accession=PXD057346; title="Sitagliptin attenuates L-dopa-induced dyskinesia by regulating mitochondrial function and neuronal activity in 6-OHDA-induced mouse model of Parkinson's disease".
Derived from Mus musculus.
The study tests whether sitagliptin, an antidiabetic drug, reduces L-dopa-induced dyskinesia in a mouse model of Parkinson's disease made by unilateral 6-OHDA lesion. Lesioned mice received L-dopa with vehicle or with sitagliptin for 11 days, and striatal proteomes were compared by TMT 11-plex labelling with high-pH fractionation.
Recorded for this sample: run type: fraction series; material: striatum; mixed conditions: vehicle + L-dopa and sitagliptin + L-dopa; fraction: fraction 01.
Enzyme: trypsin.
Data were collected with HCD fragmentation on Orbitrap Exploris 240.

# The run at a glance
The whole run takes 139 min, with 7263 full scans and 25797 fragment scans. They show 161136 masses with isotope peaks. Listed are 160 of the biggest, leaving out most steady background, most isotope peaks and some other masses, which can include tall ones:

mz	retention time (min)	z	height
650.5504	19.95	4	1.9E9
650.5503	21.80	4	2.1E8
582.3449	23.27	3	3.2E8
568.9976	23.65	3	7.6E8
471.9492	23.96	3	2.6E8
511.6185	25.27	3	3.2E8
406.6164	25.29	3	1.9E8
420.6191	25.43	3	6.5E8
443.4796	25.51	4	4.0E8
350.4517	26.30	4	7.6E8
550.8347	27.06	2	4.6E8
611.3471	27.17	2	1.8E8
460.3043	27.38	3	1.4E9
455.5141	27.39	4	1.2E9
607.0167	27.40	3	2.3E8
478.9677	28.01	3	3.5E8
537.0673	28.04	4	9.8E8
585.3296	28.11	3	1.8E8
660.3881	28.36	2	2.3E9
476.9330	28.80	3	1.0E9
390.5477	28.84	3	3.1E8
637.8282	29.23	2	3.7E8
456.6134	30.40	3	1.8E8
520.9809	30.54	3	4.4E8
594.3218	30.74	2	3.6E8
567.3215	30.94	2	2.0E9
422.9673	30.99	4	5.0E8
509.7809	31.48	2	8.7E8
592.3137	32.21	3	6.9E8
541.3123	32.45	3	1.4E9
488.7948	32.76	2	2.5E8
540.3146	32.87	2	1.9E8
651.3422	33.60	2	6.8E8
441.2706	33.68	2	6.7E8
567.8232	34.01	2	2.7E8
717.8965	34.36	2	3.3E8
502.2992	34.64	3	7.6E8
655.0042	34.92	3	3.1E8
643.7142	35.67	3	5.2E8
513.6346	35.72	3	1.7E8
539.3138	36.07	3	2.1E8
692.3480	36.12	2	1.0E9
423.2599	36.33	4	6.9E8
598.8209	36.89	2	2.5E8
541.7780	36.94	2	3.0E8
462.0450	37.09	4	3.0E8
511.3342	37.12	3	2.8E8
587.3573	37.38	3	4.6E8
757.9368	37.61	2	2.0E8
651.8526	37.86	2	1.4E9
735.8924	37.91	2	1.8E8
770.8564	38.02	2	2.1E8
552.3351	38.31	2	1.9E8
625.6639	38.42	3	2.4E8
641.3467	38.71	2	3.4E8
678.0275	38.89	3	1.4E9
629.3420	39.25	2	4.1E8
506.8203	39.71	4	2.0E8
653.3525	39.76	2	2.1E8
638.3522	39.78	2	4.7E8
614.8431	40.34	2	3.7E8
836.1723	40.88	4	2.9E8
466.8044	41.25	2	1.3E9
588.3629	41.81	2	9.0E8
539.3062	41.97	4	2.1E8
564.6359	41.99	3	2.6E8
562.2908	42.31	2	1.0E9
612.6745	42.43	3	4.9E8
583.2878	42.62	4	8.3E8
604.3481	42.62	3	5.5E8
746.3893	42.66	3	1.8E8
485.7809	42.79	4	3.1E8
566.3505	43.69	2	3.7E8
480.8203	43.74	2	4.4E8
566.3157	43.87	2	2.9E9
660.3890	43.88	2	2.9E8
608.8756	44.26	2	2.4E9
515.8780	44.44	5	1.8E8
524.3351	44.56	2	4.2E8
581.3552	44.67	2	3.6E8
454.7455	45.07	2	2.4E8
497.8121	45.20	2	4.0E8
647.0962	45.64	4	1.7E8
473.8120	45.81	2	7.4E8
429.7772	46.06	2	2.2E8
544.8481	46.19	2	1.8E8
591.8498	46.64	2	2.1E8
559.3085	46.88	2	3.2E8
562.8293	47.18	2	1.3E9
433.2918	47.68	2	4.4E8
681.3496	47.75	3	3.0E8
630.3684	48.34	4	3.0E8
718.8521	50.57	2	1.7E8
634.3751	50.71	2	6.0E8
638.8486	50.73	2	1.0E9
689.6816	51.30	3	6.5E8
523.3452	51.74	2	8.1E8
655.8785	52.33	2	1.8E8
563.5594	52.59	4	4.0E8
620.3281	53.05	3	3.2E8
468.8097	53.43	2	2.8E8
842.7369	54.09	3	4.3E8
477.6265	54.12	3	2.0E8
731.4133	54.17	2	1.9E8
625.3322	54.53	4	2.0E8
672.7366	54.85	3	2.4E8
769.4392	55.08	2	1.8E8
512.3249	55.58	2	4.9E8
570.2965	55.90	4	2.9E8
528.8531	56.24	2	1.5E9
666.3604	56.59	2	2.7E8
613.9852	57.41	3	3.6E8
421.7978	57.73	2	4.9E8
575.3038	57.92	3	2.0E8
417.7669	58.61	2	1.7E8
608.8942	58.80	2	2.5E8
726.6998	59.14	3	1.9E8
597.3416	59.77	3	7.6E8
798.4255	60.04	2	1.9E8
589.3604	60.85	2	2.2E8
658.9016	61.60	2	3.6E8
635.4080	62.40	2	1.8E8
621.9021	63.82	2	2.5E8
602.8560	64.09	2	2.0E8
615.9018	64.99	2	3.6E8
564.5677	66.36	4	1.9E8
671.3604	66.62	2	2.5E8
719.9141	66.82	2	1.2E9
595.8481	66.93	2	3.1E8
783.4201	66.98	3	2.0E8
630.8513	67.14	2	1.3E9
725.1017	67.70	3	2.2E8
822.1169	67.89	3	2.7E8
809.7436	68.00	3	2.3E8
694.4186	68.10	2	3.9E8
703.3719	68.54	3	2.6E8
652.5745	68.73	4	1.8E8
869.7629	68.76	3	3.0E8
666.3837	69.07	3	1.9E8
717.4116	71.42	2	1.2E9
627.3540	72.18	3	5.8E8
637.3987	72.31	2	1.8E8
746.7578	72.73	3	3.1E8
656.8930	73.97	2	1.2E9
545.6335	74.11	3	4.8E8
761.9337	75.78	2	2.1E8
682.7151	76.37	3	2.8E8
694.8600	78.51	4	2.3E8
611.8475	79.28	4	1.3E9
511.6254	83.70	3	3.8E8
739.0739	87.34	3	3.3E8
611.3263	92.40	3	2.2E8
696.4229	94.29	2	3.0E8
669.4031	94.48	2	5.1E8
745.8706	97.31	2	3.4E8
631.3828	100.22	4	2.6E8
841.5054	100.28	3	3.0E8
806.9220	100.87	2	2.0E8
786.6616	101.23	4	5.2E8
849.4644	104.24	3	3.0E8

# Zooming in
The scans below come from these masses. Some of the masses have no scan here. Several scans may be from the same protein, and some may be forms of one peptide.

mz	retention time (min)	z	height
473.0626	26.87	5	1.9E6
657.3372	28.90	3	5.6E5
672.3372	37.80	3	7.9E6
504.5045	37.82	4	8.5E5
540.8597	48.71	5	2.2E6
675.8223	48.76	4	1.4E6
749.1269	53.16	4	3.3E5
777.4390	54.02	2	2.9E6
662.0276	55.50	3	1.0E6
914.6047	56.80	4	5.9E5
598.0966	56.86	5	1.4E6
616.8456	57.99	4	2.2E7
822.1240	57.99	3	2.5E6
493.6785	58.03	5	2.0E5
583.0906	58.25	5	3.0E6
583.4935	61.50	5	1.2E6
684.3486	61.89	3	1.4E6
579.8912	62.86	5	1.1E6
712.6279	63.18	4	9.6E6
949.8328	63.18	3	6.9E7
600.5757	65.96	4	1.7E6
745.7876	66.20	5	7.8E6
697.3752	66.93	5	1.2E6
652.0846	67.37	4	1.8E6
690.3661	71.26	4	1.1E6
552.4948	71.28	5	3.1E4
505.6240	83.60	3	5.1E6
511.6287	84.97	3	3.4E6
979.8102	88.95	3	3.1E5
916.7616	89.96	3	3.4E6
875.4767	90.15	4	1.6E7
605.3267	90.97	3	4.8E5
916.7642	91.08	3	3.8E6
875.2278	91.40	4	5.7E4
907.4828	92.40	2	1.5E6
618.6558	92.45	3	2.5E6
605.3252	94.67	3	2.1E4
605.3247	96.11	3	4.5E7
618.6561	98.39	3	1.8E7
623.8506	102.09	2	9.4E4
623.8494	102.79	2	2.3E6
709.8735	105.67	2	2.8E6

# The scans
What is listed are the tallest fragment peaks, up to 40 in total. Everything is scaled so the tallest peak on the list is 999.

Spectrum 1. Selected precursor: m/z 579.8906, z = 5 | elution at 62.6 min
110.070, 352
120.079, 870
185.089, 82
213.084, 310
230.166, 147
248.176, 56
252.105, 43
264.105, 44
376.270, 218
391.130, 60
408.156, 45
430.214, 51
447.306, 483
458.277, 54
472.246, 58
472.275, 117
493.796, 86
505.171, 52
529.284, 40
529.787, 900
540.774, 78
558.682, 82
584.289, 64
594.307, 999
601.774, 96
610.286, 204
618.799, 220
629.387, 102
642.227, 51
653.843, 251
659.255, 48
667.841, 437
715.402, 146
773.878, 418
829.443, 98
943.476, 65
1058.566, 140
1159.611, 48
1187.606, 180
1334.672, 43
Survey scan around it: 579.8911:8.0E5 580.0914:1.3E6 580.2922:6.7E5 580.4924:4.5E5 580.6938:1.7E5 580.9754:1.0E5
Fragment assignments:
376.270 → y1
447.306 → y2
715.402 → y4
829.443 → y5
943.476 → y6
472.246 → y6 2+
540.774 → y7 2+
584.289 → y8 2+
618.799 → y9 2+
472.275 → b6 2+
1058.566 → b7
529.787 → b7 2+
1187.606 → b8
594.307 → b8 2+
1334.672 → b9
667.841 → b9 2+
773.878 → b11 2+
610.286 → y9-NH3 2+
629.387 → b3-NH3
1159.611 → a8
185.089 → int. PD-CO
213.084 → int. PD
252.105 → int. HN
408.156 → int. S(-h2o)SHN
110.070 → imm H
120.079 → imm F
230.166 → intact tag
Sequence: (tmt)-LRFPAEDEFPDLS(-h2o)SHNNHMAK(tmt)
How sure: 0.75
Competing matches: (tmt)-LRFPAEDEFPDLSS(-h2o)HNNHMAK(tmt), probability 0.15
The fragments leave the site open.

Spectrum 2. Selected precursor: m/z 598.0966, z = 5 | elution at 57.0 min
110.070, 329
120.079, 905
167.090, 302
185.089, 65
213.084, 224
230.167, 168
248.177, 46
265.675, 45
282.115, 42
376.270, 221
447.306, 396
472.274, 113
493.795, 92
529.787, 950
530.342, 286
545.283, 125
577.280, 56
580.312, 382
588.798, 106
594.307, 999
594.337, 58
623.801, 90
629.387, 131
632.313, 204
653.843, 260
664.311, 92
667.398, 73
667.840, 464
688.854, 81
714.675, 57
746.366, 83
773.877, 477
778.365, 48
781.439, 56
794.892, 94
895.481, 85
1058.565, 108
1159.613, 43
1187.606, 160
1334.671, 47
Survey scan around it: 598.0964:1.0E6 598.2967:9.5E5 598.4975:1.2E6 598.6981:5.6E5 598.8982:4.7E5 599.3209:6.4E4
Fragment assignments:
376.270 → y1
447.306 → y2
594.337 → y3
577.280 → y7 2+
664.311 → y9 2+
778.365 → y11 2+
472.274 → b6 2+
1058.565 → b7
529.787 → b7 2+
1187.606 → b8
594.307 → b8 2+
1334.671 → b9
667.840 → b9 2+
773.877 → b11 2+
714.675 → b16 3+
530.342 → y3-CH4SO
667.398 → y4-CH4SO
781.439 → y5-CH4SO
895.481 → y6-CH4SO
545.283 → y7-CH4SO 2+
632.313 → y9-CH4SO 2+
746.366 → y11-CH4SO 2+
629.387 → b3-NH3
1159.613 → a8
185.089 → int. PD-CO
213.084 → int. PD
282.115 → int. SH(cam)
110.070 → imm H
120.079 → imm F
230.167 → intact tag
Sequence: (tmt)-LRFPAEDEFPDLSSH(cam)NNHM(ox)AK(tmt)
How sure: 0.35
Competing matches: (tmt)-LRFPAEDEFPDLSSHNNH(cam)M(ox)AK(tmt), probability 0.35
The fragments leave the site open.

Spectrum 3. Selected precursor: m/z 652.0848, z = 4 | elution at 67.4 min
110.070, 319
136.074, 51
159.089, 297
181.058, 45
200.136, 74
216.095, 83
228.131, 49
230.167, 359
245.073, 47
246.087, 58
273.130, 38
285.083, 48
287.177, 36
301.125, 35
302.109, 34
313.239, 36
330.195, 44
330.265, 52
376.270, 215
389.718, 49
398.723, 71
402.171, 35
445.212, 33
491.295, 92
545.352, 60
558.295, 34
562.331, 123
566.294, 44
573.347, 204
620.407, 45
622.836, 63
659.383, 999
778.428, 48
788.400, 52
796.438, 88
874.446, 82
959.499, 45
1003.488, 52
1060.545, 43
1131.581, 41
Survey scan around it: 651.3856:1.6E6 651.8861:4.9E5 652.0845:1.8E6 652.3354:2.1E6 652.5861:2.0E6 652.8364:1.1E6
Fragment assignments:
376.270 → y1
491.295 → y2
562.331 → y3
659.383 → y4
330.195 → y4 2+
796.438 → y5
398.723 → y5 2+
959.499 → y6
1060.545 → y7
1131.581 → y8
566.294 → y8 2+
622.836 → y9 2+
216.095 → b2
573.347 → b3
287.177 → b3 2+
874.446 → b5
1003.488 → b6
778.428 → y5-H2O
389.718 → y5-H2O 2+
545.352 → a3
200.136 → int. NI-CO
228.131 → int. NI
245.073 → int. DE
246.087 → int. MN
273.130 → int. YH-CO
301.125 → int. YH
302.109 → int. WD
402.171 → int. TYH
788.400 → int. K(tmt)WDE
110.070 → imm H
136.074 → imm Y
159.089 → imm W
230.167 → intact tag
Sequence: SQK(tmt)WDEMNILATYHPADK(tmt)
How sure: 0.99

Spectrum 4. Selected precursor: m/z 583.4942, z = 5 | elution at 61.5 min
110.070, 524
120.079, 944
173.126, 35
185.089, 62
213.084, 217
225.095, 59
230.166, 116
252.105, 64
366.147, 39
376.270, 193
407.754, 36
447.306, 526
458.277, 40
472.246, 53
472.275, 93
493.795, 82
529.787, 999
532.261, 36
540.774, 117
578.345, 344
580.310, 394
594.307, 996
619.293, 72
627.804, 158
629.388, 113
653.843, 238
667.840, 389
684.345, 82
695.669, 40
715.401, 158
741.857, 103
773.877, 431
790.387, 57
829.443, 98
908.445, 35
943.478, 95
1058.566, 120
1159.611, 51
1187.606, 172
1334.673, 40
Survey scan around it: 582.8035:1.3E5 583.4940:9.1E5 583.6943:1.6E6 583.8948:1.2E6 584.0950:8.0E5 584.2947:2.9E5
Fragment assignments:
376.270 → y1
447.306 → y2
578.345 → y3
715.401 → y4
829.443 → y5
943.478 → y6
472.246 → y6 2+
540.774 → y7 2+
627.804 → y9 2+
684.345 → y10 2+
741.857 → y11 2+
790.387 → y12 2+
619.293 → y14 3+
407.754 → b5 2+
472.275 → b6 2+
1058.566 → b7
529.787 → b7 2+
1187.606 → b8
594.307 → b8 2+
1334.673 → b9
667.840 → b9 2+
773.877 → b11 2+
695.669 → b16 3+
532.261 → y7-NH3 2+
629.388 → b3-NH3
908.445 → b14-H2O 2+
1159.611 → a8
185.089 → int. PD-CO
213.084 → int. PD
225.095 → int. SH
252.105 → int. HN
366.147 → int. HNN
110.070 → imm H
120.079 → imm F
230.166 → intact tag
Sequence: (tmt)-LRFPAEDEFPDLSSHNNHMAK(tmt)
How sure: 0.99

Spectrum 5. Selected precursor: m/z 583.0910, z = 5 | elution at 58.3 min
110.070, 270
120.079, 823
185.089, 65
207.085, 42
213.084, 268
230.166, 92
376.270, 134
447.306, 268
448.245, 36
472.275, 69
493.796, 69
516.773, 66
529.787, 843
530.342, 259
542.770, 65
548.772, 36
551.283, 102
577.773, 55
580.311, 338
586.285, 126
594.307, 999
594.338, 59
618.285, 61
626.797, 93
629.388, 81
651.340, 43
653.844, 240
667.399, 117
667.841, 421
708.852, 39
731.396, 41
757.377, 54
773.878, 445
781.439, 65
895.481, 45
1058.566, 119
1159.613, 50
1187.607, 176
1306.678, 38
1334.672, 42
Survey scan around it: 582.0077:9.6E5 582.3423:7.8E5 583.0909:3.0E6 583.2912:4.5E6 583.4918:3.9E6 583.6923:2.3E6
Fragment assignments:
376.270 → y1
447.306 → y2
594.338 → y3
731.396 → y4
548.772 → y7 2+
626.797 → y9 2+
472.275 → b6 2+
1058.566 → b7
529.787 → b7 2+
1187.607 → b8
594.307 → b8 2+
1334.672 → b9
667.841 → b9 2+
773.878 → b11 2+
530.342 → y3-CH4SO
667.399 → y4-CH4SO
781.439 → y5-CH4SO
895.481 → y6-CH4SO
516.773 → y7-CH4SO 2+
618.285 → y9-NH3 2+
629.388 → b3-NH3
1159.613 → a8
1306.678 → a9
185.089 → int. PD-CO
213.084 → int. PD
110.070 → imm H
120.079 → imm F
230.166 → intact tag
Sequence: (tmt)-LRFPAEDEFPDLS(-h2o)SHNNHM(ox)AK(tmt)
How sure: 0.45
Competing matches: (tmt)-LRFPAEDEFPDLSS(-h2o)HNNHM(ox)AK(tmt), probability 0.45
The fragments leave the site open.

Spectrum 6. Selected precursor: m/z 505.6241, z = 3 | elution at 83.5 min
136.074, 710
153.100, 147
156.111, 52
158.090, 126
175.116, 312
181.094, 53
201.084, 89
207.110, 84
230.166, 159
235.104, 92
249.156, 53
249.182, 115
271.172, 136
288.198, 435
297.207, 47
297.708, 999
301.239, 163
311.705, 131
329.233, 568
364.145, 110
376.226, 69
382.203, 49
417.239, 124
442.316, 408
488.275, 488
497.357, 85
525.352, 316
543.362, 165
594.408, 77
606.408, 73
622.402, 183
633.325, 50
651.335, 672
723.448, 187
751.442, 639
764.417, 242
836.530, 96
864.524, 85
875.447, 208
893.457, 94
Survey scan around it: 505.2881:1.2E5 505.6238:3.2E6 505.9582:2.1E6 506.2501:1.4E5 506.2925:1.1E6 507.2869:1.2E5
Fragment assignments:
175.116 → y1
288.198 → y2
417.239 → y3
488.275 → y4
651.335 → y5
764.417 → y6
893.457 → y7
329.233 → b1
442.316 → b2
525.352 → b3
622.402 → b4
751.442 → b5
864.524 → b6
158.090 → y1-NH3
271.172 → y2-NH3
633.325 → y5-H2O
875.447 → y7-H2O
301.239 → a1
497.357 → a3
594.408 → a4
723.448 → a5
836.530 → a6
153.100 → int. T(-h2o)P-CO
181.094 → int. T(-h2o)P
201.084 → int. AE
207.110 → int. YA-CO
235.104 → int. YA
364.145 → int. YAE
136.074 → imm Y
230.166 → intact tag
Sequence: (tmt)-VLT(-h2o)PELYAELR
How sure: 0.65
Competing matches: (tmt)-VLTPE(-h2o)LYAELR, probability 0.10
The fragments leave the site open.

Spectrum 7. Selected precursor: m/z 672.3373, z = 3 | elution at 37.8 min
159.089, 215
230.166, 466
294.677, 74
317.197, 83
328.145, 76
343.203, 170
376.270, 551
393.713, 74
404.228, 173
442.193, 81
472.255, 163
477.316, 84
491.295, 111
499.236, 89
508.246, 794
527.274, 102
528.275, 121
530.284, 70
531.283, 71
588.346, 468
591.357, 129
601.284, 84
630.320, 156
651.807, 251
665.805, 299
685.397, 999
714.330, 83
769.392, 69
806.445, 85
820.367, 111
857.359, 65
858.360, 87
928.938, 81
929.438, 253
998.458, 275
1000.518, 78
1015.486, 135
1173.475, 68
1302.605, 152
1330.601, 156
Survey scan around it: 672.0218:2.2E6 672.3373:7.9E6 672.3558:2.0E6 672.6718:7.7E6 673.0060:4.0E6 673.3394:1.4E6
Fragment assignments:
376.270 → y1
491.295 → y2
588.346 → y3
294.677 → y3 2+
685.397 → y4
343.203 → y4 2+
1000.518 → y6
317.197 → b1
404.228 → b2
630.320 → b4
393.713 → b5 2+
1015.486 → b7
508.246 → b7 2+
601.284 → b8 2+
1330.601 → b9
665.805 → b9 2+
714.330 → b10 2+
820.367 → b12 2+
769.392 → b5-NH3
998.458 → b7-NH3
499.236 → b7-H2O 2+
1302.605 → a9
159.089 → imm W
230.166 → intact tag
Sequence: (tmt)-SSPERNDWEPPDK(tmt)
How sure: 0.99

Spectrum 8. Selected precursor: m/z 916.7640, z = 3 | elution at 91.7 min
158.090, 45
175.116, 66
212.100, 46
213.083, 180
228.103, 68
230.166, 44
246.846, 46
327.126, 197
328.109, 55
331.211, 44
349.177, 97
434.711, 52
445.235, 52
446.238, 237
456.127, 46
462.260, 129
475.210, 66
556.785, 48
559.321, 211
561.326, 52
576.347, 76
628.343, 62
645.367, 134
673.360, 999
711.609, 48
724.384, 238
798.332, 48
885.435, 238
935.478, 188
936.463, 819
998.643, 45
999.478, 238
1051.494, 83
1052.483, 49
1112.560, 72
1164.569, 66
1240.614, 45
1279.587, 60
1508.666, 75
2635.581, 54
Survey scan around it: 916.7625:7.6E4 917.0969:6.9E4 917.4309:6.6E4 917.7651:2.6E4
Fragment assignments:
175.116 → y1
349.177 → y3
462.260 → y4
561.326 → y5
724.384 → y6
936.463 → y8
1051.494 → y9
1164.569 → y10
1279.587 → y11
1508.666 → y14
331.211 → b1
446.238 → b2
559.321 → b3
673.360 → b4
885.435 → b6
999.478 → b7
1112.560 → b8
1240.614 → b9
158.090 → y1-NH3
445.235 → y4-NH3
645.367 → a4
212.100 → int. NP
213.083 → int. PD
327.126 → int. NPD
328.109 → int. DPN(deam)
475.210 → int. PN(deam)YV
230.166 → intact tag
Sequence: (tmt)-TDLNPDNLQGGDDLDPN(deam)YVLSSR
How sure: 0.98

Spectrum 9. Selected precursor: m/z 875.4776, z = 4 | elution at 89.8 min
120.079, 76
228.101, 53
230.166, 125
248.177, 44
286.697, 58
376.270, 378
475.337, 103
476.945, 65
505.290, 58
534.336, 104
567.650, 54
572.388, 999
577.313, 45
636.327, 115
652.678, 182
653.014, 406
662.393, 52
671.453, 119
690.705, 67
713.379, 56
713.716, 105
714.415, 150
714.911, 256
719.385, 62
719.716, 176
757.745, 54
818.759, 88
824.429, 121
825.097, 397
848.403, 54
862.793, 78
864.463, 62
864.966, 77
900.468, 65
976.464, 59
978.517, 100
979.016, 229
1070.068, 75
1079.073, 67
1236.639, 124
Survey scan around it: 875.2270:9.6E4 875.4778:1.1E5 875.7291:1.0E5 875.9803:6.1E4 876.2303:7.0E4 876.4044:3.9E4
Fragment assignments:
376.270 → y1
475.337 → y2
572.388 → y3
286.697 → y3 2+
671.453 → y4
714.415 → b9 2+
864.966 → b12 2+
979.016 → b14 2+
653.014 → b14 3+
690.705 → b15 3+
1079.073 → b16 2+
719.716 → b16 3+
1236.639 → b19 2+
900.468 → b21 3+
1070.068 → b16-H2O 2+
230.166 → intact tag
714.911 → b9 2+ iso1
Sequence: (tmt)-GGNLRDK(tmt)LDGN(deam)ELDLSLSDLNEVPVK(tmt)
How sure: 0.60
Competing matches: (tmt)-GGN(deam)LRDK(tmt)LDGNELDLSLSDLNEVPVK(tmt), probability 0.15
The fragments leave the site open.

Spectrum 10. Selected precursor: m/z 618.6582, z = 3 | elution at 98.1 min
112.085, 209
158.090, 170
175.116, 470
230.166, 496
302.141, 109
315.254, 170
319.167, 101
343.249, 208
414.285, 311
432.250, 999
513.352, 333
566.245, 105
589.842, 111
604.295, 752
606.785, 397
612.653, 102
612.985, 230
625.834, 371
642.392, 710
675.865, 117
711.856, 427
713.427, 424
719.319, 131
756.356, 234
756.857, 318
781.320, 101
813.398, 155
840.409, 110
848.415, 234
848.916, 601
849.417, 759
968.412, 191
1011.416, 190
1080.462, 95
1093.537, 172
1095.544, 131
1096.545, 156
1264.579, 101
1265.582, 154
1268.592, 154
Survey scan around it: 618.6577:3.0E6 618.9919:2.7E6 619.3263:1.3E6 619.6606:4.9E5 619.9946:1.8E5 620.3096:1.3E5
Fragment assignments: no ion series assigned
Sequence: unidentified

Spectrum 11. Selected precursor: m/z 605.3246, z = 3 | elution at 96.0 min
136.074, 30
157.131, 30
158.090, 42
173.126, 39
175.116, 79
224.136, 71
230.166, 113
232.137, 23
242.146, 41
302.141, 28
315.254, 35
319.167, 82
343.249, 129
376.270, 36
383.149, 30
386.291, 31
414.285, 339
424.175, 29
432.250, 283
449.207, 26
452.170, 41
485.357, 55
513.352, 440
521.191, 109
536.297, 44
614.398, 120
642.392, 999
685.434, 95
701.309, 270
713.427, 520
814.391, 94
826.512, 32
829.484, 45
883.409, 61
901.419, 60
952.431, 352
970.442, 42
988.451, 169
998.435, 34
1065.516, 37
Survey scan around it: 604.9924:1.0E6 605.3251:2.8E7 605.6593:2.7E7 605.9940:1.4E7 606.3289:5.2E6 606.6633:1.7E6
Fragment assignments:
175.116 → y1
232.137 → y2
319.167 → y3
432.250 → y4
701.309 → y7
814.391 → y8
901.419 → y9
988.451 → y10
343.249 → b1
414.285 → b2
513.352 → b3
642.392 → b4
713.427 → b5
826.512 → b6
158.090 → y1-NH3
302.141 → y3-NH3
883.409 → y9-H2O
970.442 → y10-H2O
315.254 → a1
386.291 → a2
485.357 → a3
614.398 → a4
685.434 → a5
383.149 → int. LD(-h2o)GD
230.166 → intact tag
Sequence: (tmt)-LAVEALSSLD(-h2o)GDLSGR
How sure: 0.45
Competing matches: (tmt)-LAVEALSSLDGD(-h2o)LSGR, probability 0.45
The fragments leave the site open.

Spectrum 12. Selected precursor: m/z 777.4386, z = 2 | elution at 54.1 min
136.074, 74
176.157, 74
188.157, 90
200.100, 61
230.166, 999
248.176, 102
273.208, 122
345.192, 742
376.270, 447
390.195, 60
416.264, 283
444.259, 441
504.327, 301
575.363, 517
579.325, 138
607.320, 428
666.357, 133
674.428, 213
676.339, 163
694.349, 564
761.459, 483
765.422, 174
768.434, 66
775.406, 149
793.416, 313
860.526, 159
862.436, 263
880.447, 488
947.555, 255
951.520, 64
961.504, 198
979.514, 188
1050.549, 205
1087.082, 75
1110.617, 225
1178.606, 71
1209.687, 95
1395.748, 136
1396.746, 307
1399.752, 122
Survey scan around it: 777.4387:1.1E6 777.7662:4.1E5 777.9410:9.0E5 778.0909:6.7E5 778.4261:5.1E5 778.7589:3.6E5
Fragment assignments:
376.270 → y1
504.327 → y2
575.363 → y3
674.428 → y4
761.459 → y5
860.526 → y6
947.555 → y7
1110.617 → y8
1209.687 → y9
345.192 → b1
444.259 → b2
607.320 → b3
694.349 → b4
793.416 → b5
880.447 → b6
979.514 → b7
1050.549 → b8
1178.606 → b9
676.339 → b4-H2O
775.406 → b5-H2O
862.436 → b6-H2O
961.504 → b7-H2O
416.264 → a2
579.325 → a3
666.357 → a4
765.422 → a5
951.520 → a7
768.434 → precursor-H2O 2+
200.100 → int. AQ
136.074 → imm Y
230.166 → intact tag
Sequence: (tmt)-DVYSVSVAQK(tmt)
How sure: 0.99

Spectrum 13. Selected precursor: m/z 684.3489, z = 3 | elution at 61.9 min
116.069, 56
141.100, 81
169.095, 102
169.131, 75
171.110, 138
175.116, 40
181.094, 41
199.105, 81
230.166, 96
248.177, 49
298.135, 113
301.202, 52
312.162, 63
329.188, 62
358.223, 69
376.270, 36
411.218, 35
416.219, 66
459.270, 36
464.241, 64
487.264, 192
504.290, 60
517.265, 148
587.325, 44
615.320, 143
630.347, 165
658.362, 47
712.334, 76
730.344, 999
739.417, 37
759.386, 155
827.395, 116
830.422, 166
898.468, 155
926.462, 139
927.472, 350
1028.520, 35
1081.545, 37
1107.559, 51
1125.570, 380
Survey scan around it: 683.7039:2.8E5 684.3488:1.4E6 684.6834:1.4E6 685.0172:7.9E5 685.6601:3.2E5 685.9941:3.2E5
Fragment assignments:
175.116 → y1
329.188 → y3
416.219 → y4
517.265 → y5
630.347 → y6
759.386 → y7
830.422 → y8
927.472 → y9
464.241 → y9 2+
1028.520 → y10
1125.570 → y11
301.202 → b1
358.223 → b2
487.264 → b3
615.320 → b4
730.344 → b5
827.395 → b6
926.462 → b7
312.162 → y3-NH3
1107.559 → y11-H2O
712.334 → b5-H2O
459.270 → a3
587.325 → a4
898.468 → a7
141.100 → int. PA-CO
169.095 → int. PA
171.110 → int. PT-CO
181.094 → int. PT-H2O
199.105 → int. PT
298.135 → int. PAE
411.218 → int. PAEL
230.166 → intact tag
Sequence: (tmt)-AGEQDPVPTPAELTSPGR
How sure: 0.99

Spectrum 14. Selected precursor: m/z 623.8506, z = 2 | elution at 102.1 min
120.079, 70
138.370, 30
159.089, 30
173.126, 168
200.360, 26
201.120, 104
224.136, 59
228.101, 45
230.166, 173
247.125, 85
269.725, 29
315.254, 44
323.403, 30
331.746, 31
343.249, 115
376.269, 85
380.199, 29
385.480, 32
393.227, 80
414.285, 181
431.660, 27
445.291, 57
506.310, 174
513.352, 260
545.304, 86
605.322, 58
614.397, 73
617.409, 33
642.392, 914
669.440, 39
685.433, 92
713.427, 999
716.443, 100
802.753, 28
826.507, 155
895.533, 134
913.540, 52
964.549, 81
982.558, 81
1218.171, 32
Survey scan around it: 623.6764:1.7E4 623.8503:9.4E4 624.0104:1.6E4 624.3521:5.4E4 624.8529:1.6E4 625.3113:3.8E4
Fragment assignments:
247.125 → y2
343.249 → b1
414.285 → b2
513.352 → b3
642.392 → b4
713.427 → b5
826.507 → b6
913.540 → b7
895.533 → b7-H2O
982.558 → b8-H2O
315.254 → a1
614.397 → a4
685.433 → a5
173.126 → int. LS-CO
201.120 → int. LS
230.166 → intact tag
Sequence: (tmt)-LAVEALSSLD
How sure: 0.99

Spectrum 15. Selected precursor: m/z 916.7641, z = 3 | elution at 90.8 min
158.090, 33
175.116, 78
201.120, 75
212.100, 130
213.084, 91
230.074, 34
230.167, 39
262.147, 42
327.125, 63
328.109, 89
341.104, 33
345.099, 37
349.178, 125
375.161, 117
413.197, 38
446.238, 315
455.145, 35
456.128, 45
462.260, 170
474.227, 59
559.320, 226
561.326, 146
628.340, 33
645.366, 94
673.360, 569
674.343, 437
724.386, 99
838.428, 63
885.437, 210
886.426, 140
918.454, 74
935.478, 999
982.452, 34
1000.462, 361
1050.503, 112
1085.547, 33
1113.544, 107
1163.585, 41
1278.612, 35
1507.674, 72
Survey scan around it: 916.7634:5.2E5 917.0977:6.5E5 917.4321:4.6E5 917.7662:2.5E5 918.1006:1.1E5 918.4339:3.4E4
The same precursor as scan 8. A modification may sit on another residue here, which would move the fragments between the two sites. Recurring here: scan 8's b3, b4, b6, y1, y3, y4, y5 and y6.
Fragment assignments:
175.116 → y1
262.147 → y2
349.178 → y3
462.260 → y4
561.326 → y5
724.386 → y6
838.428 → y7
935.478 → y8
1050.503 → y9
1163.585 → y10
1278.612 → y11
1507.674 → y14
446.238 → b2
559.320 → b3
673.360 → b4
885.437 → b6
1000.462 → b7
1113.544 → b8
158.090 → y1-NH3
918.454 → y8-NH3
982.452 → b7-H2O
645.366 → a4
1085.547 → a8
201.120 → int. LS
212.100 → int. NP
213.084 → int. PD
230.074 → int. GGD
327.125 → int. NPD
328.109 → int. PDN(deam)
345.099 → int. GGDD
375.161 → int. PNY
474.227 → int. PNYV
674.343 → int. PNYVLS
230.167 → intact tag
Sequence: (tmt)-TDLNPDN(deam)LQGGDDLDPNYVLSSR
How sure: 0.80
Competing matches: (tmt)-TDLN(deam)PDNLQGGDDLDPNYVLSSR, probability 0.15
The fragments leave the site open.

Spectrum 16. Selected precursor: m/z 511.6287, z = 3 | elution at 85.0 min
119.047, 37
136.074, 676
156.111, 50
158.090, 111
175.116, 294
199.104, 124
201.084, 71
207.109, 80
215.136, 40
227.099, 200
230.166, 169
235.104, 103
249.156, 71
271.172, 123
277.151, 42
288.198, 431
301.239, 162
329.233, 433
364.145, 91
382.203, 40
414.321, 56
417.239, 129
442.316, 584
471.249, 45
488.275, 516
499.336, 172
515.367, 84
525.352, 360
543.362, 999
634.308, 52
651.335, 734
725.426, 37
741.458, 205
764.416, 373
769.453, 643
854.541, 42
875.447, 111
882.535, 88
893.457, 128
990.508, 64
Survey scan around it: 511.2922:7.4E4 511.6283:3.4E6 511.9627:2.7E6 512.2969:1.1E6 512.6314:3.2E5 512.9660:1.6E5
Fragment assignments:
175.116 → y1
288.198 → y2
417.239 → y3
488.275 → y4
651.335 → y5
764.416 → y6
893.457 → y7
990.508 → y8
329.233 → b1
442.316 → b2
543.362 → b3
769.453 → b5
882.535 → b6
158.090 → y1-NH3
271.172 → y2-NH3
471.249 → y4-NH3
634.308 → y5-NH3
875.447 → y7-H2O
525.352 → b3-H2O
301.239 → a1
414.321 → a2
515.367 → a3
741.458 → a5
854.541 → a6
199.104 → int. TP
201.084 → int. AE
207.109 → int. YA-CO
215.136 → int. LT
227.099 → int. PE
235.104 → int. YA
249.156 → int. LY-CO
277.151 → int. LY
364.145 → int. YAE
136.074 → imm Y
230.166 → intact tag
Sequence: (tmt)-VLTPELYAELR
How sure: 0.99

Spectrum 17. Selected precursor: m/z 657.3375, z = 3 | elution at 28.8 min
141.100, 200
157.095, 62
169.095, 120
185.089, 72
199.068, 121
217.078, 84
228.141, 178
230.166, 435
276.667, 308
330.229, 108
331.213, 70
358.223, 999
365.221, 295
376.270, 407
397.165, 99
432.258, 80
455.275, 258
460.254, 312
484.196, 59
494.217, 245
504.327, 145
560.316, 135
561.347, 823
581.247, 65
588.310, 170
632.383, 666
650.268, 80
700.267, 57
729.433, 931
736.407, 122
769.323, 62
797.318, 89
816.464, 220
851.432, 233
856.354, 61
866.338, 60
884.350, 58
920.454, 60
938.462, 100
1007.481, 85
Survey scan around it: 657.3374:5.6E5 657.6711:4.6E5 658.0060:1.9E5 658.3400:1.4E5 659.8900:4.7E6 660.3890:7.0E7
Fragment assignments:
376.270 → y1
504.327 → y2
561.347 → y3
632.383 → y4
729.433 → y5
365.221 → y5 2+
816.464 → y6
358.223 → b1
455.275 → b2
736.407 → b5
851.432 → b6
938.462 → b7
920.454 → b7-H2O
1007.481 → b8-H2O
330.229 → a1
141.100 → int. PA-CO
157.095 → int. PS-CO
169.095 → int. PA
185.089 → int. PS
199.068 → int. SE-H2O
217.078 → int. SE
397.165 → int. PPSD
484.196 → int. PPSDS
494.217 → int. PPPSD
581.247 → int. PPPSDS
230.166 → intact tag
Sequence: (tmt)-QPPPSDSSESPAGQK(tmt)
How sure: 0.99

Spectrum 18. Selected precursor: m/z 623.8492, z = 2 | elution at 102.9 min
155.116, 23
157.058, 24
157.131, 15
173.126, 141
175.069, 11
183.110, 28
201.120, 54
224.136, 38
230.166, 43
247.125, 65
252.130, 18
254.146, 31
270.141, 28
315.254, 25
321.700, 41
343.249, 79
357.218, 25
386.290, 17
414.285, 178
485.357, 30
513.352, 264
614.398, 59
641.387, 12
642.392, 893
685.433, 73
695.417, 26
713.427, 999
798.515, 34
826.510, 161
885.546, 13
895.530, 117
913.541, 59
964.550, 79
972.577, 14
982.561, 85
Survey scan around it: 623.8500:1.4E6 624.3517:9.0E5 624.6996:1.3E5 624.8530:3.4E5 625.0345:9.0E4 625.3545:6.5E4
Same precursor as scan 14. The peaks in common include that scan's b1, b2, b3, b4, b5, b6, b7 and y2.
Fragment assignments:
247.125 → y2
343.249 → b1
414.285 → b2
513.352 → b3
642.392 → b4
713.427 → b5
826.510 → b6
913.541 → b7
695.417 → b5-H2O
895.530 → b7-H2O
982.561 → b8-H2O
315.254 → a1
386.290 → a2
485.357 → a3
614.398 → a4
685.433 → a5
798.515 → a6
885.546 → a7
157.058 → int. SS-H2O
173.126 → int. LS-CO
175.069 → int. SS
183.110 → int. LS-H2O
201.120 → int. LS
230.166 → intact tag
Sequence: (tmt)-LAVEALSSLD
How sure: 0.99

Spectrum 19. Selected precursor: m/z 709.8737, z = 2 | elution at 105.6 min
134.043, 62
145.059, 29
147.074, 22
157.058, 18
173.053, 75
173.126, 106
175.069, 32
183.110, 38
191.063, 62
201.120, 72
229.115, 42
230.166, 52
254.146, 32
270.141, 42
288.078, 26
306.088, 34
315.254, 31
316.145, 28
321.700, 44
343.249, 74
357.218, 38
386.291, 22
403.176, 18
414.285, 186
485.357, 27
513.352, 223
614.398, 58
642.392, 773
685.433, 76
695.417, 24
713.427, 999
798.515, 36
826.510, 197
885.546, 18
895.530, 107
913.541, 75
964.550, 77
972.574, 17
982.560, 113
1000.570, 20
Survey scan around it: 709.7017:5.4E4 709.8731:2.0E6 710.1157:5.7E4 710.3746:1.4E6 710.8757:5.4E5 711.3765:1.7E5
Relative to scan 14, the neutral mass is about 172.05 Da heavier. Recurring here: that scan's b1, b2, b3, b4, b5, b6 and b7.
Fragment assignments:
134.043 → y1
191.063 → y2
306.088 → y3
343.249 → b1
414.285 → b2
513.352 → b3
642.392 → b4
713.427 → b5
826.510 → b6
913.541 → b7
1000.570 → b8
173.053 → y2-H2O
288.078 → y3-H2O
695.417 → b5-H2O
895.530 → b7-H2O
982.560 → b8-H2O
315.254 → a1
386.291 → a2
485.357 → a3
614.398 → a4
685.433 → a5
798.515 → a6
885.546 → a7
972.574 → a8
147.074 → int. SS-CO
157.058 → int. SS-H2O
173.126 → int. LS-CO
175.069 → int. SS
183.110 → int. LS-H2O
201.120 → int. LS
229.115 → int. VE
316.145 → int. SLD
403.176 → int. SSLD
230.166 → intact tag
Sequence: (tmt)-LAVEALSSLDGD
How sure: 0.99

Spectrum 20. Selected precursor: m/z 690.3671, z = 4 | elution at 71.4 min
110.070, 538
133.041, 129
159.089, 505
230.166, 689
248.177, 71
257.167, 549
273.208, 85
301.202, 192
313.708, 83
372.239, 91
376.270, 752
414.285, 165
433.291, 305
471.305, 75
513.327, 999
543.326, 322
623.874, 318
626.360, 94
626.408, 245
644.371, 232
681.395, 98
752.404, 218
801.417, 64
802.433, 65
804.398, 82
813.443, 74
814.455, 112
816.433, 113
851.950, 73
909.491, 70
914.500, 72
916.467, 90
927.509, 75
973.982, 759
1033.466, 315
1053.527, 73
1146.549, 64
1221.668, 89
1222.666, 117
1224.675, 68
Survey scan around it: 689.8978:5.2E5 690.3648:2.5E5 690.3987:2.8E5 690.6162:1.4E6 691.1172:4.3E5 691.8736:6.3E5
Fragment assignments:
376.270 → y1
513.327 → y2
257.167 → y2 2+
626.408 → y3
313.708 → y3 2+
927.509 → y5
301.202 → b1
414.285 → b2
543.326 → b3
644.371 → b4
804.398 → b5
1033.466 → b8
1146.549 → b9
752.404 → b10 2+
816.433 → b11 2+
851.950 → b12 2+
916.467 → b13 2+
973.982 → b14 2+
626.360 → b4-H2O
273.208 → a1
110.070 → imm H
133.041 → imm C(cam)
159.089 → imm W
230.166 → intact tag
Sequence: (tmt)-ALETC(cam)GGDLK(tmt)QAEDWLHK(tmt)
How sure: 0.99

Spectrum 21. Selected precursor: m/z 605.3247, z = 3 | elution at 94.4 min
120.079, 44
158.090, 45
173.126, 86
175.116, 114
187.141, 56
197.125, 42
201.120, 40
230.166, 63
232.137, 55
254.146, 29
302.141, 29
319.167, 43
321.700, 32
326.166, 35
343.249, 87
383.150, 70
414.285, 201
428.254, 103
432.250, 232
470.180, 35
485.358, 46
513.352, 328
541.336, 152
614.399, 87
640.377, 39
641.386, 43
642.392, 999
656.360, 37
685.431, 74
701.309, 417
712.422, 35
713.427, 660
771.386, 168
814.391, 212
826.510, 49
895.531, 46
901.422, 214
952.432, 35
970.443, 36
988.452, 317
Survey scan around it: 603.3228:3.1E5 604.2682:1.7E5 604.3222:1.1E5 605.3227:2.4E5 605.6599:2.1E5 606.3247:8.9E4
Fragment assignments:
175.116 → y1
232.137 → y2
319.167 → y3
432.250 → y4
701.309 → y7
814.391 → y8
901.422 → y9
988.452 → y10
343.249 → b1
414.285 → b2
513.352 → b3
642.392 → b4
713.427 → b5
826.510 → b6
158.090 → y1-NH3
302.141 → y3-NH3
970.443 → y10-H2O
895.531 → b7-H2O
485.358 → a3
614.399 → a4
685.431 → a5
173.126 → int. LS-CO
201.120 → int. LS
383.150 → int. LD(-h2o)GD
230.166 → intact tag
Sequence: (tmt)-LAVEALSSLD(-h2o)GDLSGR
How sure: 0.45
Competing matches: (tmt)-LAVEALSSLDGD(-h2o)LSGR, probability 0.45
The fragments leave the site open.

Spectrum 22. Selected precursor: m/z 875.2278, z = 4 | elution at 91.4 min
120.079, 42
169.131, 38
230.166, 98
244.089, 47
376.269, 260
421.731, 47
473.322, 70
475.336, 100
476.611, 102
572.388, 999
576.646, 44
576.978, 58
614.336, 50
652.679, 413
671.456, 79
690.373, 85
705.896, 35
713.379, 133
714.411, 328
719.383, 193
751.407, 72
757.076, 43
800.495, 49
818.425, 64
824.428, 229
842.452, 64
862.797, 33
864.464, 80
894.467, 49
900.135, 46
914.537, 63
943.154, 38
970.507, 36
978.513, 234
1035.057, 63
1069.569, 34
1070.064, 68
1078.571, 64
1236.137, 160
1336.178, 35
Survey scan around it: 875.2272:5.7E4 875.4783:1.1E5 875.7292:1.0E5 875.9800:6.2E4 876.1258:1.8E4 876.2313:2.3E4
Fragment assignments:
376.269 → y1
475.336 → y2
572.388 → y3
671.456 → y4
800.495 → y5
914.537 → y6
842.452 → b6
421.731 → b6 2+
714.411 → b9 2+
476.611 → b9 3+
864.464 → b12 2+
576.646 → b12 3+
614.336 → b13 3+
978.513 → b14 2+
652.679 → b14 3+
1035.057 → b15 2+
690.373 → b15 3+
1078.571 → b16 2+
719.383 → b16 3+
757.076 → b17 3+
1236.137 → b19 2+
824.428 → b19 3+
900.135 → b21 3+
943.154 → b22 3+
705.896 → b9-NH3 2+
1069.569 → b16-H2O 2+
1070.064 → b16-NH3 2+
244.089 → int. NE
230.166 → intact tag
576.978 → b12 3+ iso1
Sequence: (tmt)-GGNLRDK(tmt)LDGNELDLSLSDLNEVPVK(tmt)
How sure: 0.99

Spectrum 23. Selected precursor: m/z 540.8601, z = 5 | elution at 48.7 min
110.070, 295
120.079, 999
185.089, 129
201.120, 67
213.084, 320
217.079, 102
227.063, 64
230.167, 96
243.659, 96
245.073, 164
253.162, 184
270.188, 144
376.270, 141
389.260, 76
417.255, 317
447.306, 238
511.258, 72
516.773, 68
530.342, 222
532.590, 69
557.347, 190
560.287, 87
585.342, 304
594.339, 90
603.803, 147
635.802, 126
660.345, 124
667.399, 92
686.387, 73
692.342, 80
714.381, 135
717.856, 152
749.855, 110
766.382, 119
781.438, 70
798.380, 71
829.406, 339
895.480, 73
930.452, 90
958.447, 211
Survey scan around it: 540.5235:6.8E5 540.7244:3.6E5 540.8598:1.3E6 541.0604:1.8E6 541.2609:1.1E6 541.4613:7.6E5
Fragment assignments:
376.270 → y1
447.306 → y2
594.339 → y3
635.802 → y9 2+
692.342 → y10 2+
749.855 → y11 2+
798.380 → y12 2+
532.590 → y12 3+
270.188 → b2
417.255 → b3
585.342 → b5
714.381 → b6
829.406 → b7
958.447 → b8
530.342 → y3-CH4SO
667.399 → y4-CH4SO
781.438 → y5-CH4SO
895.480 → y6-CH4SO
603.803 → y9-CH4SO 2+
660.345 → y10-CH4SO 2+
717.856 → y11-CH4SO 2+
766.382 → y12-CH4SO 2+
253.162 → b2-NH3
389.260 → a3
557.347 → a5
686.387 → a6
930.452 → a8
185.089 → int. PD-CO
201.120 → int. LS
213.084 → int. PD
217.079 → int. ED-CO
227.063 → int. ED-H2O
245.073 → int. ED
110.070 → imm H
120.079 → imm F
230.167 → intact tag
Sequence: LRFPAEDEFPDLSSHNNHM(ox)AK(tmt)
How sure: 0.99

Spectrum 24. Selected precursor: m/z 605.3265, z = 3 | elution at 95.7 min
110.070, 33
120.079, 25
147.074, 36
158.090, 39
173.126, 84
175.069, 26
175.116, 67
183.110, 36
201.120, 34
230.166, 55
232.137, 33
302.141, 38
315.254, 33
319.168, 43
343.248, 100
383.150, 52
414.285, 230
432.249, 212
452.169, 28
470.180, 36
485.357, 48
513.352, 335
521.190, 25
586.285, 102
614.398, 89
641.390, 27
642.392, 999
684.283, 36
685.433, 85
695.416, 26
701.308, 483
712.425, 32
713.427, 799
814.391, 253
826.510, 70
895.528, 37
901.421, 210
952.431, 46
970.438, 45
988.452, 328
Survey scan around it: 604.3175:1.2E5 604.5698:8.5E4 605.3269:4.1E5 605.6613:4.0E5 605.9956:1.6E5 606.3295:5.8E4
Compared with scan 19, the neutral mass is about 395.22 Da heavier. Recurring here: scan 19's b1, b2, b3, b4, b5 and b6. Shifted by that mass: that scan's y2 to 586.285 (y6 here), y3 to 701.308 (y7 here).
Fragment assignments:
175.116 → y1
232.137 → y2
319.168 → y3
432.249 → y4
586.285 → y6
701.308 → y7
814.391 → y8
901.421 → y9
988.452 → y10
343.248 → b1
414.285 → b2
513.352 → b3
642.392 → b4
713.427 → b5
826.510 → b6
158.090 → y1-NH3
302.141 → y3-NH3
684.283 → y7-NH3
970.438 → y10-H2O
695.416 → b5-H2O
895.528 → b7-H2O
315.254 → a1
485.357 → a3
614.398 → a4
685.433 → a5
147.074 → int. SS-CO
173.126 → int. LS-CO
175.069 → int. SS
183.110 → int. LS-H2O
201.120 → int. LS
383.150 → int. LDGD(-h2o)
230.166 → intact tag
Sequence: (tmt)-LAVEALSSLDGD(-h2o)LSGR
How sure: 0.80
Competing matches: (tmt)-LAVEALSSLD(-h2o)GDLSGR, probability 0.05
The fragments leave the site open.

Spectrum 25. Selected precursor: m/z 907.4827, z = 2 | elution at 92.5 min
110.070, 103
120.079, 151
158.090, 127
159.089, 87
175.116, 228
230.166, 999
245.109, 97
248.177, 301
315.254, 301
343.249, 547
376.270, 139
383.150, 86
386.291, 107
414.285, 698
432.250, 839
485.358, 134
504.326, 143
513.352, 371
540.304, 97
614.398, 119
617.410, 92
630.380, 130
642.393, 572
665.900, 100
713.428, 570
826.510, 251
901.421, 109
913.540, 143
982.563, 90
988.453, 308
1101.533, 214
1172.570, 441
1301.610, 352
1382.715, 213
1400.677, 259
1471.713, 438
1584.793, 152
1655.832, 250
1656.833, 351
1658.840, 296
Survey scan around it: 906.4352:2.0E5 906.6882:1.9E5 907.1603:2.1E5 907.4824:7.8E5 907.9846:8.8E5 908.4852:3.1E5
Compared with scan 19, the neutral mass is about 395.22 Da heavier. Recurring here: scan 19's b1, b2, b3, b4, b5, b6 and b7.
Fragment assignments:
175.116 → y1
432.250 → y4
901.421 → y9
988.453 → y10
1101.533 → y11
1172.570 → y12
1301.610 → y13
1400.677 → y14
1471.713 → y15
343.249 → b1
414.285 → b2
513.352 → b3
642.393 → b4
713.428 → b5
826.510 → b6
913.540 → b7
982.563 → b8
1382.715 → b12
158.090 → y1-NH3
315.254 → a1
386.291 → a2
485.358 → a3
614.398 → a4
230.166 → intact tag
Sequence: (tmt)-LAVEALSS(-h2o)LDGDLSGR
How sure: 0.50
Competing matches: (tmt)-LAVEALSSLDGD(-h2o)LSGR, probability 0.20; (tmt)-LAVEALSSLD(-h2o)GDLSGR, probability 0.20
The fragments leave the site open.

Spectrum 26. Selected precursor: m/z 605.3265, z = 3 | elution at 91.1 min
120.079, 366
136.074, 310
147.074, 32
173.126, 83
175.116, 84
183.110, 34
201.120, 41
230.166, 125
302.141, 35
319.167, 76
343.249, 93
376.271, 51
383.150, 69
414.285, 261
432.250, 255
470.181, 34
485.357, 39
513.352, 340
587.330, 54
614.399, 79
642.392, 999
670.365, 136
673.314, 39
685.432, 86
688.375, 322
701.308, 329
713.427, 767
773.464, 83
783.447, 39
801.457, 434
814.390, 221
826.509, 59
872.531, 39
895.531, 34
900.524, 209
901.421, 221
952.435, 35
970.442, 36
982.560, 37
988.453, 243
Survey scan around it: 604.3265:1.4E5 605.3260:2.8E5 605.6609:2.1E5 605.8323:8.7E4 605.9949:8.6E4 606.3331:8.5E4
Fragment assignments: no ion series assigned
Sequence: unknown

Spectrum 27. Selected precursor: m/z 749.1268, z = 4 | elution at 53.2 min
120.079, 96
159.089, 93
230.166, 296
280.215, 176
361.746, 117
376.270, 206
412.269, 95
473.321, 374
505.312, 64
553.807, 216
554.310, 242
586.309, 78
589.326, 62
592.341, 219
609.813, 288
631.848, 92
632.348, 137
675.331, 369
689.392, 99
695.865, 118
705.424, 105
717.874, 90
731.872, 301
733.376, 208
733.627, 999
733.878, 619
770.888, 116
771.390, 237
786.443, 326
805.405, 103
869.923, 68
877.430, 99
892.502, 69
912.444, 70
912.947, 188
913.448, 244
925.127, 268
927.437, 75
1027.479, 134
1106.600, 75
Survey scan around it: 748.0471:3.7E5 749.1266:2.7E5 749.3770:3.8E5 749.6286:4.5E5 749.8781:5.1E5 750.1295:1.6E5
Fragment assignments:
376.270 → y1
505.312 → y2
592.341 → y3
705.424 → y4
1106.600 → y7
553.807 → y7 2+
631.848 → y8 2+
770.888 → y10 2+
912.444 → y13 2+
159.089 → imm W
230.166 → intact tag
554.310 → y7 2+ iso1
632.348 → y8 2+ iso1
Sequence: (tmt)-K(tmt)YTM(ox)GDAPDYDRSQWLSEK(tmt)
How sure: 0.90

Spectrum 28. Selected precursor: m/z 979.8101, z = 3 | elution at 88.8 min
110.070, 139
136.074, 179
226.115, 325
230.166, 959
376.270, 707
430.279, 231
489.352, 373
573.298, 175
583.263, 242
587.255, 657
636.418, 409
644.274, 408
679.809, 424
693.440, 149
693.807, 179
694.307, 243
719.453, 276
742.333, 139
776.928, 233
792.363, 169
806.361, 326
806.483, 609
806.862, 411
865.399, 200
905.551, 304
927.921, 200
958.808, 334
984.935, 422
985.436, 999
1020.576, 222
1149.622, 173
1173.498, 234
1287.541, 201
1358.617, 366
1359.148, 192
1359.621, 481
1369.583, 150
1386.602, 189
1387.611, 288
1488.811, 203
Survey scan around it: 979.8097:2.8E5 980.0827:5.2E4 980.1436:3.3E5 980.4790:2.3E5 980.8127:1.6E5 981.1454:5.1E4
Fragment assignments:
376.270 → y1
489.352 → y2
636.418 → y3
1173.498 → b7
587.255 → b7 2+
1287.541 → b8
644.274 → b8 2+
1386.602 → b9
693.807 → b9 2+
742.333 → b10 2+
806.361 → b11 2+
984.935 → b14 2+
719.453 → y4-CH4SO
806.483 → y5-CH4SO
905.551 → y6-CH4SO
1020.576 → y7-CH4SO
1149.622 → y8-CH4SO
1369.583 → b9-NH3
1358.617 → a9
583.263 → int. PQLED
136.074 → imm Y
230.166 → intact tag
694.307 → b9 2+ iso1
806.862 → b11 2+ iso1
1359.621 → a9 iso1
1387.611 → b9 iso1
Sequence: (tmt)-YC(cam)GYREDNVPQLEDVSM(ox)FLK(tmt)
How sure: 0.90

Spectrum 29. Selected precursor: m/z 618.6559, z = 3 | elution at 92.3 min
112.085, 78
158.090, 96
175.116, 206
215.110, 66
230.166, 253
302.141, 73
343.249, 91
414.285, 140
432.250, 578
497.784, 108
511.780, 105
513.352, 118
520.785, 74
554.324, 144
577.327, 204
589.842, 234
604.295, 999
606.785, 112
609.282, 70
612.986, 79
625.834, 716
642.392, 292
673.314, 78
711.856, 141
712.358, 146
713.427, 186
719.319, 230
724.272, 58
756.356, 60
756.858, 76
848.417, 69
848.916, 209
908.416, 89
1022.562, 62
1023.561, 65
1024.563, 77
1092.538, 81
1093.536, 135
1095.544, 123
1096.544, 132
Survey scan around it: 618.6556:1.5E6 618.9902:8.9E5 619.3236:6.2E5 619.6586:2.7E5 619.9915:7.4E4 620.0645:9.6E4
Fragment assignments: no ion series assigned
Sequence: unidentified

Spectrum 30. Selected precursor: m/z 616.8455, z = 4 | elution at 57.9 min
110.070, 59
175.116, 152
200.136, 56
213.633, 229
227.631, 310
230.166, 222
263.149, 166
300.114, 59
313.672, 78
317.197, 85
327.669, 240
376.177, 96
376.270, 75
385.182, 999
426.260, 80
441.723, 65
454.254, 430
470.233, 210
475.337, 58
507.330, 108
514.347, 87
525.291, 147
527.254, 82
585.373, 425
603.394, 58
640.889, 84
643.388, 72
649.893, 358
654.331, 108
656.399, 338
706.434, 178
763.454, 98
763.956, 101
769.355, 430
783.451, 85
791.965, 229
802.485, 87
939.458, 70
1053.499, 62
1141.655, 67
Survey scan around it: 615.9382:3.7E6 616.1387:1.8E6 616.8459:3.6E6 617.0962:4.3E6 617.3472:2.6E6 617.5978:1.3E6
Fragment assignments:
175.116 → y1
656.399 → y6
507.330 → y7 2+
585.373 → y9 2+
649.893 → y10 2+
706.434 → y11 2+
763.454 → y12 2+
791.965 → y13 2+
317.197 → b1
454.254 → b2
227.631 → b2 2+
525.291 → b3
263.149 → b3 2+
654.331 → b4
327.669 → b4 2+
769.355 → b5
385.182 → b5 2+
441.723 → b6 2+
939.458 → b7
470.233 → b7 2+
1053.499 → b8
527.254 → b8 2+
640.889 → y10-H2O 2+
783.451 → y13-NH3 2+
376.177 → b5-H2O 2+
426.260 → a2
514.347 → int. GVK(tmt)
643.388 → int. EGVK(tmt)
110.070 → imm H
230.166 → intact tag
763.956 → y12 2+ iso1
Sequence: (tmt)-SHAEDLGNLEGVK(tmt)PAVLTR
How sure: 0.99

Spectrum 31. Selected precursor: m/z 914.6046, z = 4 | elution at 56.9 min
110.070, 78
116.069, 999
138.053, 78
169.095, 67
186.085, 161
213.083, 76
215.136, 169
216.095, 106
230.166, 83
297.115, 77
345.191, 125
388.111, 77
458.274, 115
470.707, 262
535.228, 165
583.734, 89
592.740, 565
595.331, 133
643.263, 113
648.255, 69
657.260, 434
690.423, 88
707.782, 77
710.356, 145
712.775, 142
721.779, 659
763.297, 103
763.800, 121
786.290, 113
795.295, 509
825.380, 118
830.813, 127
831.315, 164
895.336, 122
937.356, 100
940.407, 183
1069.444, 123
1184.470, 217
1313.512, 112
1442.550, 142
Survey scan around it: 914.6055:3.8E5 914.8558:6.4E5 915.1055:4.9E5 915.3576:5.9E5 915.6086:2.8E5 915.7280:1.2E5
Fragment assignments:
116.069 → y1
215.136 → y2
345.191 → b1
458.274 → b2
595.331 → b3
710.356 → b4
825.380 → b5
940.407 → b6
470.707 → b6 2+
1069.444 → b7
535.228 → b7 2+
1184.470 → b8
592.740 → b8 2+
1313.512 → b9
657.260 → b9 2+
1442.550 → b10
721.779 → b10 2+
795.295 → b11 2+
830.813 → b12 2+
895.336 → b13 2+
583.734 → b8-H2O 2+
648.255 → b9-H2O 2+
712.775 → b10-H2O 2+
786.290 → b11-H2O 2+
186.085 → int. QG
216.095 → int. SQ
110.070 → imm H
230.166 → intact tag
831.315 → b12 2+ iso1
Sequence: (tmt)-DLHDDDEDEEM(ox)AETADGDSM(ox)NVEESSQGQVP
How sure: 0.99

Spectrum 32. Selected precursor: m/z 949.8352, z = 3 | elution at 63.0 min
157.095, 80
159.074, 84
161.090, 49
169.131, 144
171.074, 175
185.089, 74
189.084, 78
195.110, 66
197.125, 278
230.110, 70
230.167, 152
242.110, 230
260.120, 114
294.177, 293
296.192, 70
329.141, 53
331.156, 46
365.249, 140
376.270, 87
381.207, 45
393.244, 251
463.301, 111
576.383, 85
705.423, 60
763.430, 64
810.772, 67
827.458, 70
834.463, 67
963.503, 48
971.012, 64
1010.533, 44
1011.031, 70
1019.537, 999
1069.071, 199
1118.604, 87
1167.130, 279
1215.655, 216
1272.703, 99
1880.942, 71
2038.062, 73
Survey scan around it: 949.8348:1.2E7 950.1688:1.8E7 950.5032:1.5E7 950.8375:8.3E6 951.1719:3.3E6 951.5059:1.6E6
Fragment assignments:
376.270 → y1
463.301 → y2
576.383 → y3
705.423 → y4
834.463 → y5
963.503 → y6
1272.703 → y9
763.430 → y11 2+
827.458 → y12 2+
971.012 → y15 2+
2038.062 → y16
1019.537 → y16 2+
1069.071 → y17 2+
1118.604 → y18 2+
1167.130 → y19 2+
1215.655 → y20 2+
189.084 → b2
260.120 → b3
331.156 → b4
1010.533 → y16-H2O 2+
1011.031 → y16-NH3 2+
171.074 → b2-H2O
242.110 → b3-H2O
161.090 → a2
157.095 → int. SP-CO
159.074 → int. SA
169.131 → int. PV-CO
185.089 → int. SP
195.110 → int. PP
197.125 → int. PV
230.110 → int. SAA
294.177 → int. PPV
296.192 → int. PVV
329.141 → int. AEQ
381.207 → int. SPPV
393.244 → int. PPVV
230.167 → intact tag
Sequence: TSAASPPVVPSAEQPRPIVEEELSK(tmt)
How sure: 0.99

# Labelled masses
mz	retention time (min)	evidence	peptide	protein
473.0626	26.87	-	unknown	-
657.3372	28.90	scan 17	(tmt)-QPPPSDSSESPAGQK(tmt)	Sorbs1
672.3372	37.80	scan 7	(tmt)-SSPERNDWEPPDK(tmt)	a variant or close relative of Sorbs1
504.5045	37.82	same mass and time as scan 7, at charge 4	(tmt)-SSPERNDWEPPDK(tmt)	a variant or close relative of Sorbs1
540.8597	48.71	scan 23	LRFPAEDEFPDLSSHNNHM(ox)AK(tmt)	Ckb
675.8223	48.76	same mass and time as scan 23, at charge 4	LRFPAEDEFPDLSSHNNHM(ox)AK(tmt)	Ckb
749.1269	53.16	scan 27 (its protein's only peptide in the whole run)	(tmt)-K(tmt)YTM(ox)GDAPDYDRSQWLSEK(tmt)	Gstm2 (rests on one peptide)
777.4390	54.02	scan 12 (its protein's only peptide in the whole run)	(tmt)-DVYSVSVAQK(tmt)	Dpcd (rests on one peptide)
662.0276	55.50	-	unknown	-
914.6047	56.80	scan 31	(tmt)-DLHDDDEDEEM(ox)AETADGDSM(ox)NVEESSQGQVP	a variant or close relative of Ppp1r2
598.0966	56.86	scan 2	(tmt)-LRFPAEDEFPDLSSH(cam)NNHM(ox)AK(tmt) (only a guess)	Ckb, if the peptide is right
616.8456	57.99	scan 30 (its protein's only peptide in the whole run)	(tmt)-SHAEDLGNLEGVK(tmt)PAVLTR	Slc4a1 (rests on one peptide)
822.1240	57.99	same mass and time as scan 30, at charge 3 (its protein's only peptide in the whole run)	(tmt)-SHAEDLGNLEGVK(tmt)PAVLTR	Slc4a1 (rests on one peptide)
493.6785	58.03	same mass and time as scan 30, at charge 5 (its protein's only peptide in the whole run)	(tmt)-SHAEDLGNLEGVK(tmt)PAVLTR	Slc4a1 (rests on one peptide)
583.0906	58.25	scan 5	(tmt)-LRFPAEDEFPDLS(-h2o)SHNNHM(ox)AK(tmt) (site uncertain)	Ckb
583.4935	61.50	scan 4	(tmt)-LRFPAEDEFPDLSSHNNHMAK(tmt)	Ckb
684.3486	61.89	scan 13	(tmt)-AGEQDPVPTPAELTSPGR	Sorbs1
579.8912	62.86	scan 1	(tmt)-LRFPAEDEFPDLS(-h2o)SHNNHMAK(tmt) (site uncertain)	Ckb
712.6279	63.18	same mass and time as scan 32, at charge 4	TSAASPPVVPSAEQPRPIVEEELSK(tmt)	Ppp1r2
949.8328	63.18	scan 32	TSAASPPVVPSAEQPRPIVEEELSK(tmt)	Ppp1r2
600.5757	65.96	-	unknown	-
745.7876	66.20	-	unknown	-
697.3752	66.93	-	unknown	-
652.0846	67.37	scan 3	SQK(tmt)WDEMNILATYHPADK(tmt)	Ppp1r2
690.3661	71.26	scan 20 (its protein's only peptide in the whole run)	(tmt)-ALETC(cam)GGDLK(tmt)QAEDWLHK(tmt)	Tsfm (rests on one peptide)
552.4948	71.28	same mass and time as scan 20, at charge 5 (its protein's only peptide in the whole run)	(tmt)-ALETC(cam)GGDLK(tmt)QAEDWLHK(tmt)	Tsfm (rests on one peptide)
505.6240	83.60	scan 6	(tmt)-VLT(-h2o)PELYAELR (uncertain)	Ckb, if the peptide is right
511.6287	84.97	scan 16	(tmt)-VLTPELYAELR	Ckb
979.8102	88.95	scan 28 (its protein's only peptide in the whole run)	(tmt)-YC(cam)GYREDNVPQLEDVSM(ox)FLK(tmt)	Tph2 (rests on one peptide)
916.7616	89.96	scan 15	(tmt)-TDLNPDN(deam)LQGGDDLDPNYVLSSR (site uncertain)	Ckb
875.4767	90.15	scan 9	(tmt)-GGNLRDK(tmt)LDGN(deam)ELDLSLSDLNEVPVK(tmt) (uncertain)	Lrrc59, if the peptide is right
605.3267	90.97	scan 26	unknown	-
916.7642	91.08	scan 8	(tmt)-TDLNPDNLQGGDDLDPN(deam)YVLSSR	Ckb
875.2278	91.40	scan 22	(tmt)-GGNLRDK(tmt)LDGNELDLSLSDLNEVPVK(tmt)	Lrrc59
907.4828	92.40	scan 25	(tmt)-LAVEALSS(-h2o)LDGDLSGR (site uncertain)	Ckb
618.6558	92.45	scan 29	unknown	-
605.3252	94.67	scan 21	(tmt)-LAVEALSSLD(-h2o)GDLSGR (site uncertain)	Ckb
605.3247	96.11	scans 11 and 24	(tmt)-LAVEALSSLDGD(-h2o)LSGR (site uncertain)	Ckb
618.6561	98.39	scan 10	unknown	-
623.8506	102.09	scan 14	(tmt)-LAVEALSSLD	Ckb
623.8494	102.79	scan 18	(tmt)-LAVEALSSLD	Ckb
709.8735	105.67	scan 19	(tmt)-LAVEALSSLDGD	Ckb

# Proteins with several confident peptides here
- Scans 1, 4, 5, 8, 11, 14, 15, 16, 18, 19, 21, 23, 24 and 25: 6 peptides of Creatine kinase B-type (Ckb, Q04447). These scans cover residues 12-43, 108-130 and 157-172 of its 381 residues. Scans 2 and 6 may belong here too.
- Scans 3, 31 and 32: 3 peptides of Protein phosphatase inhibitor 2 (Ppp1r2, Q9DCL8) or of its close relatives.
- Scans 7, 13 and 17: 3 peptides of Sorbin and SH3 domain-containing protein 1 (Sorbs1, Q62417) or of its close relatives.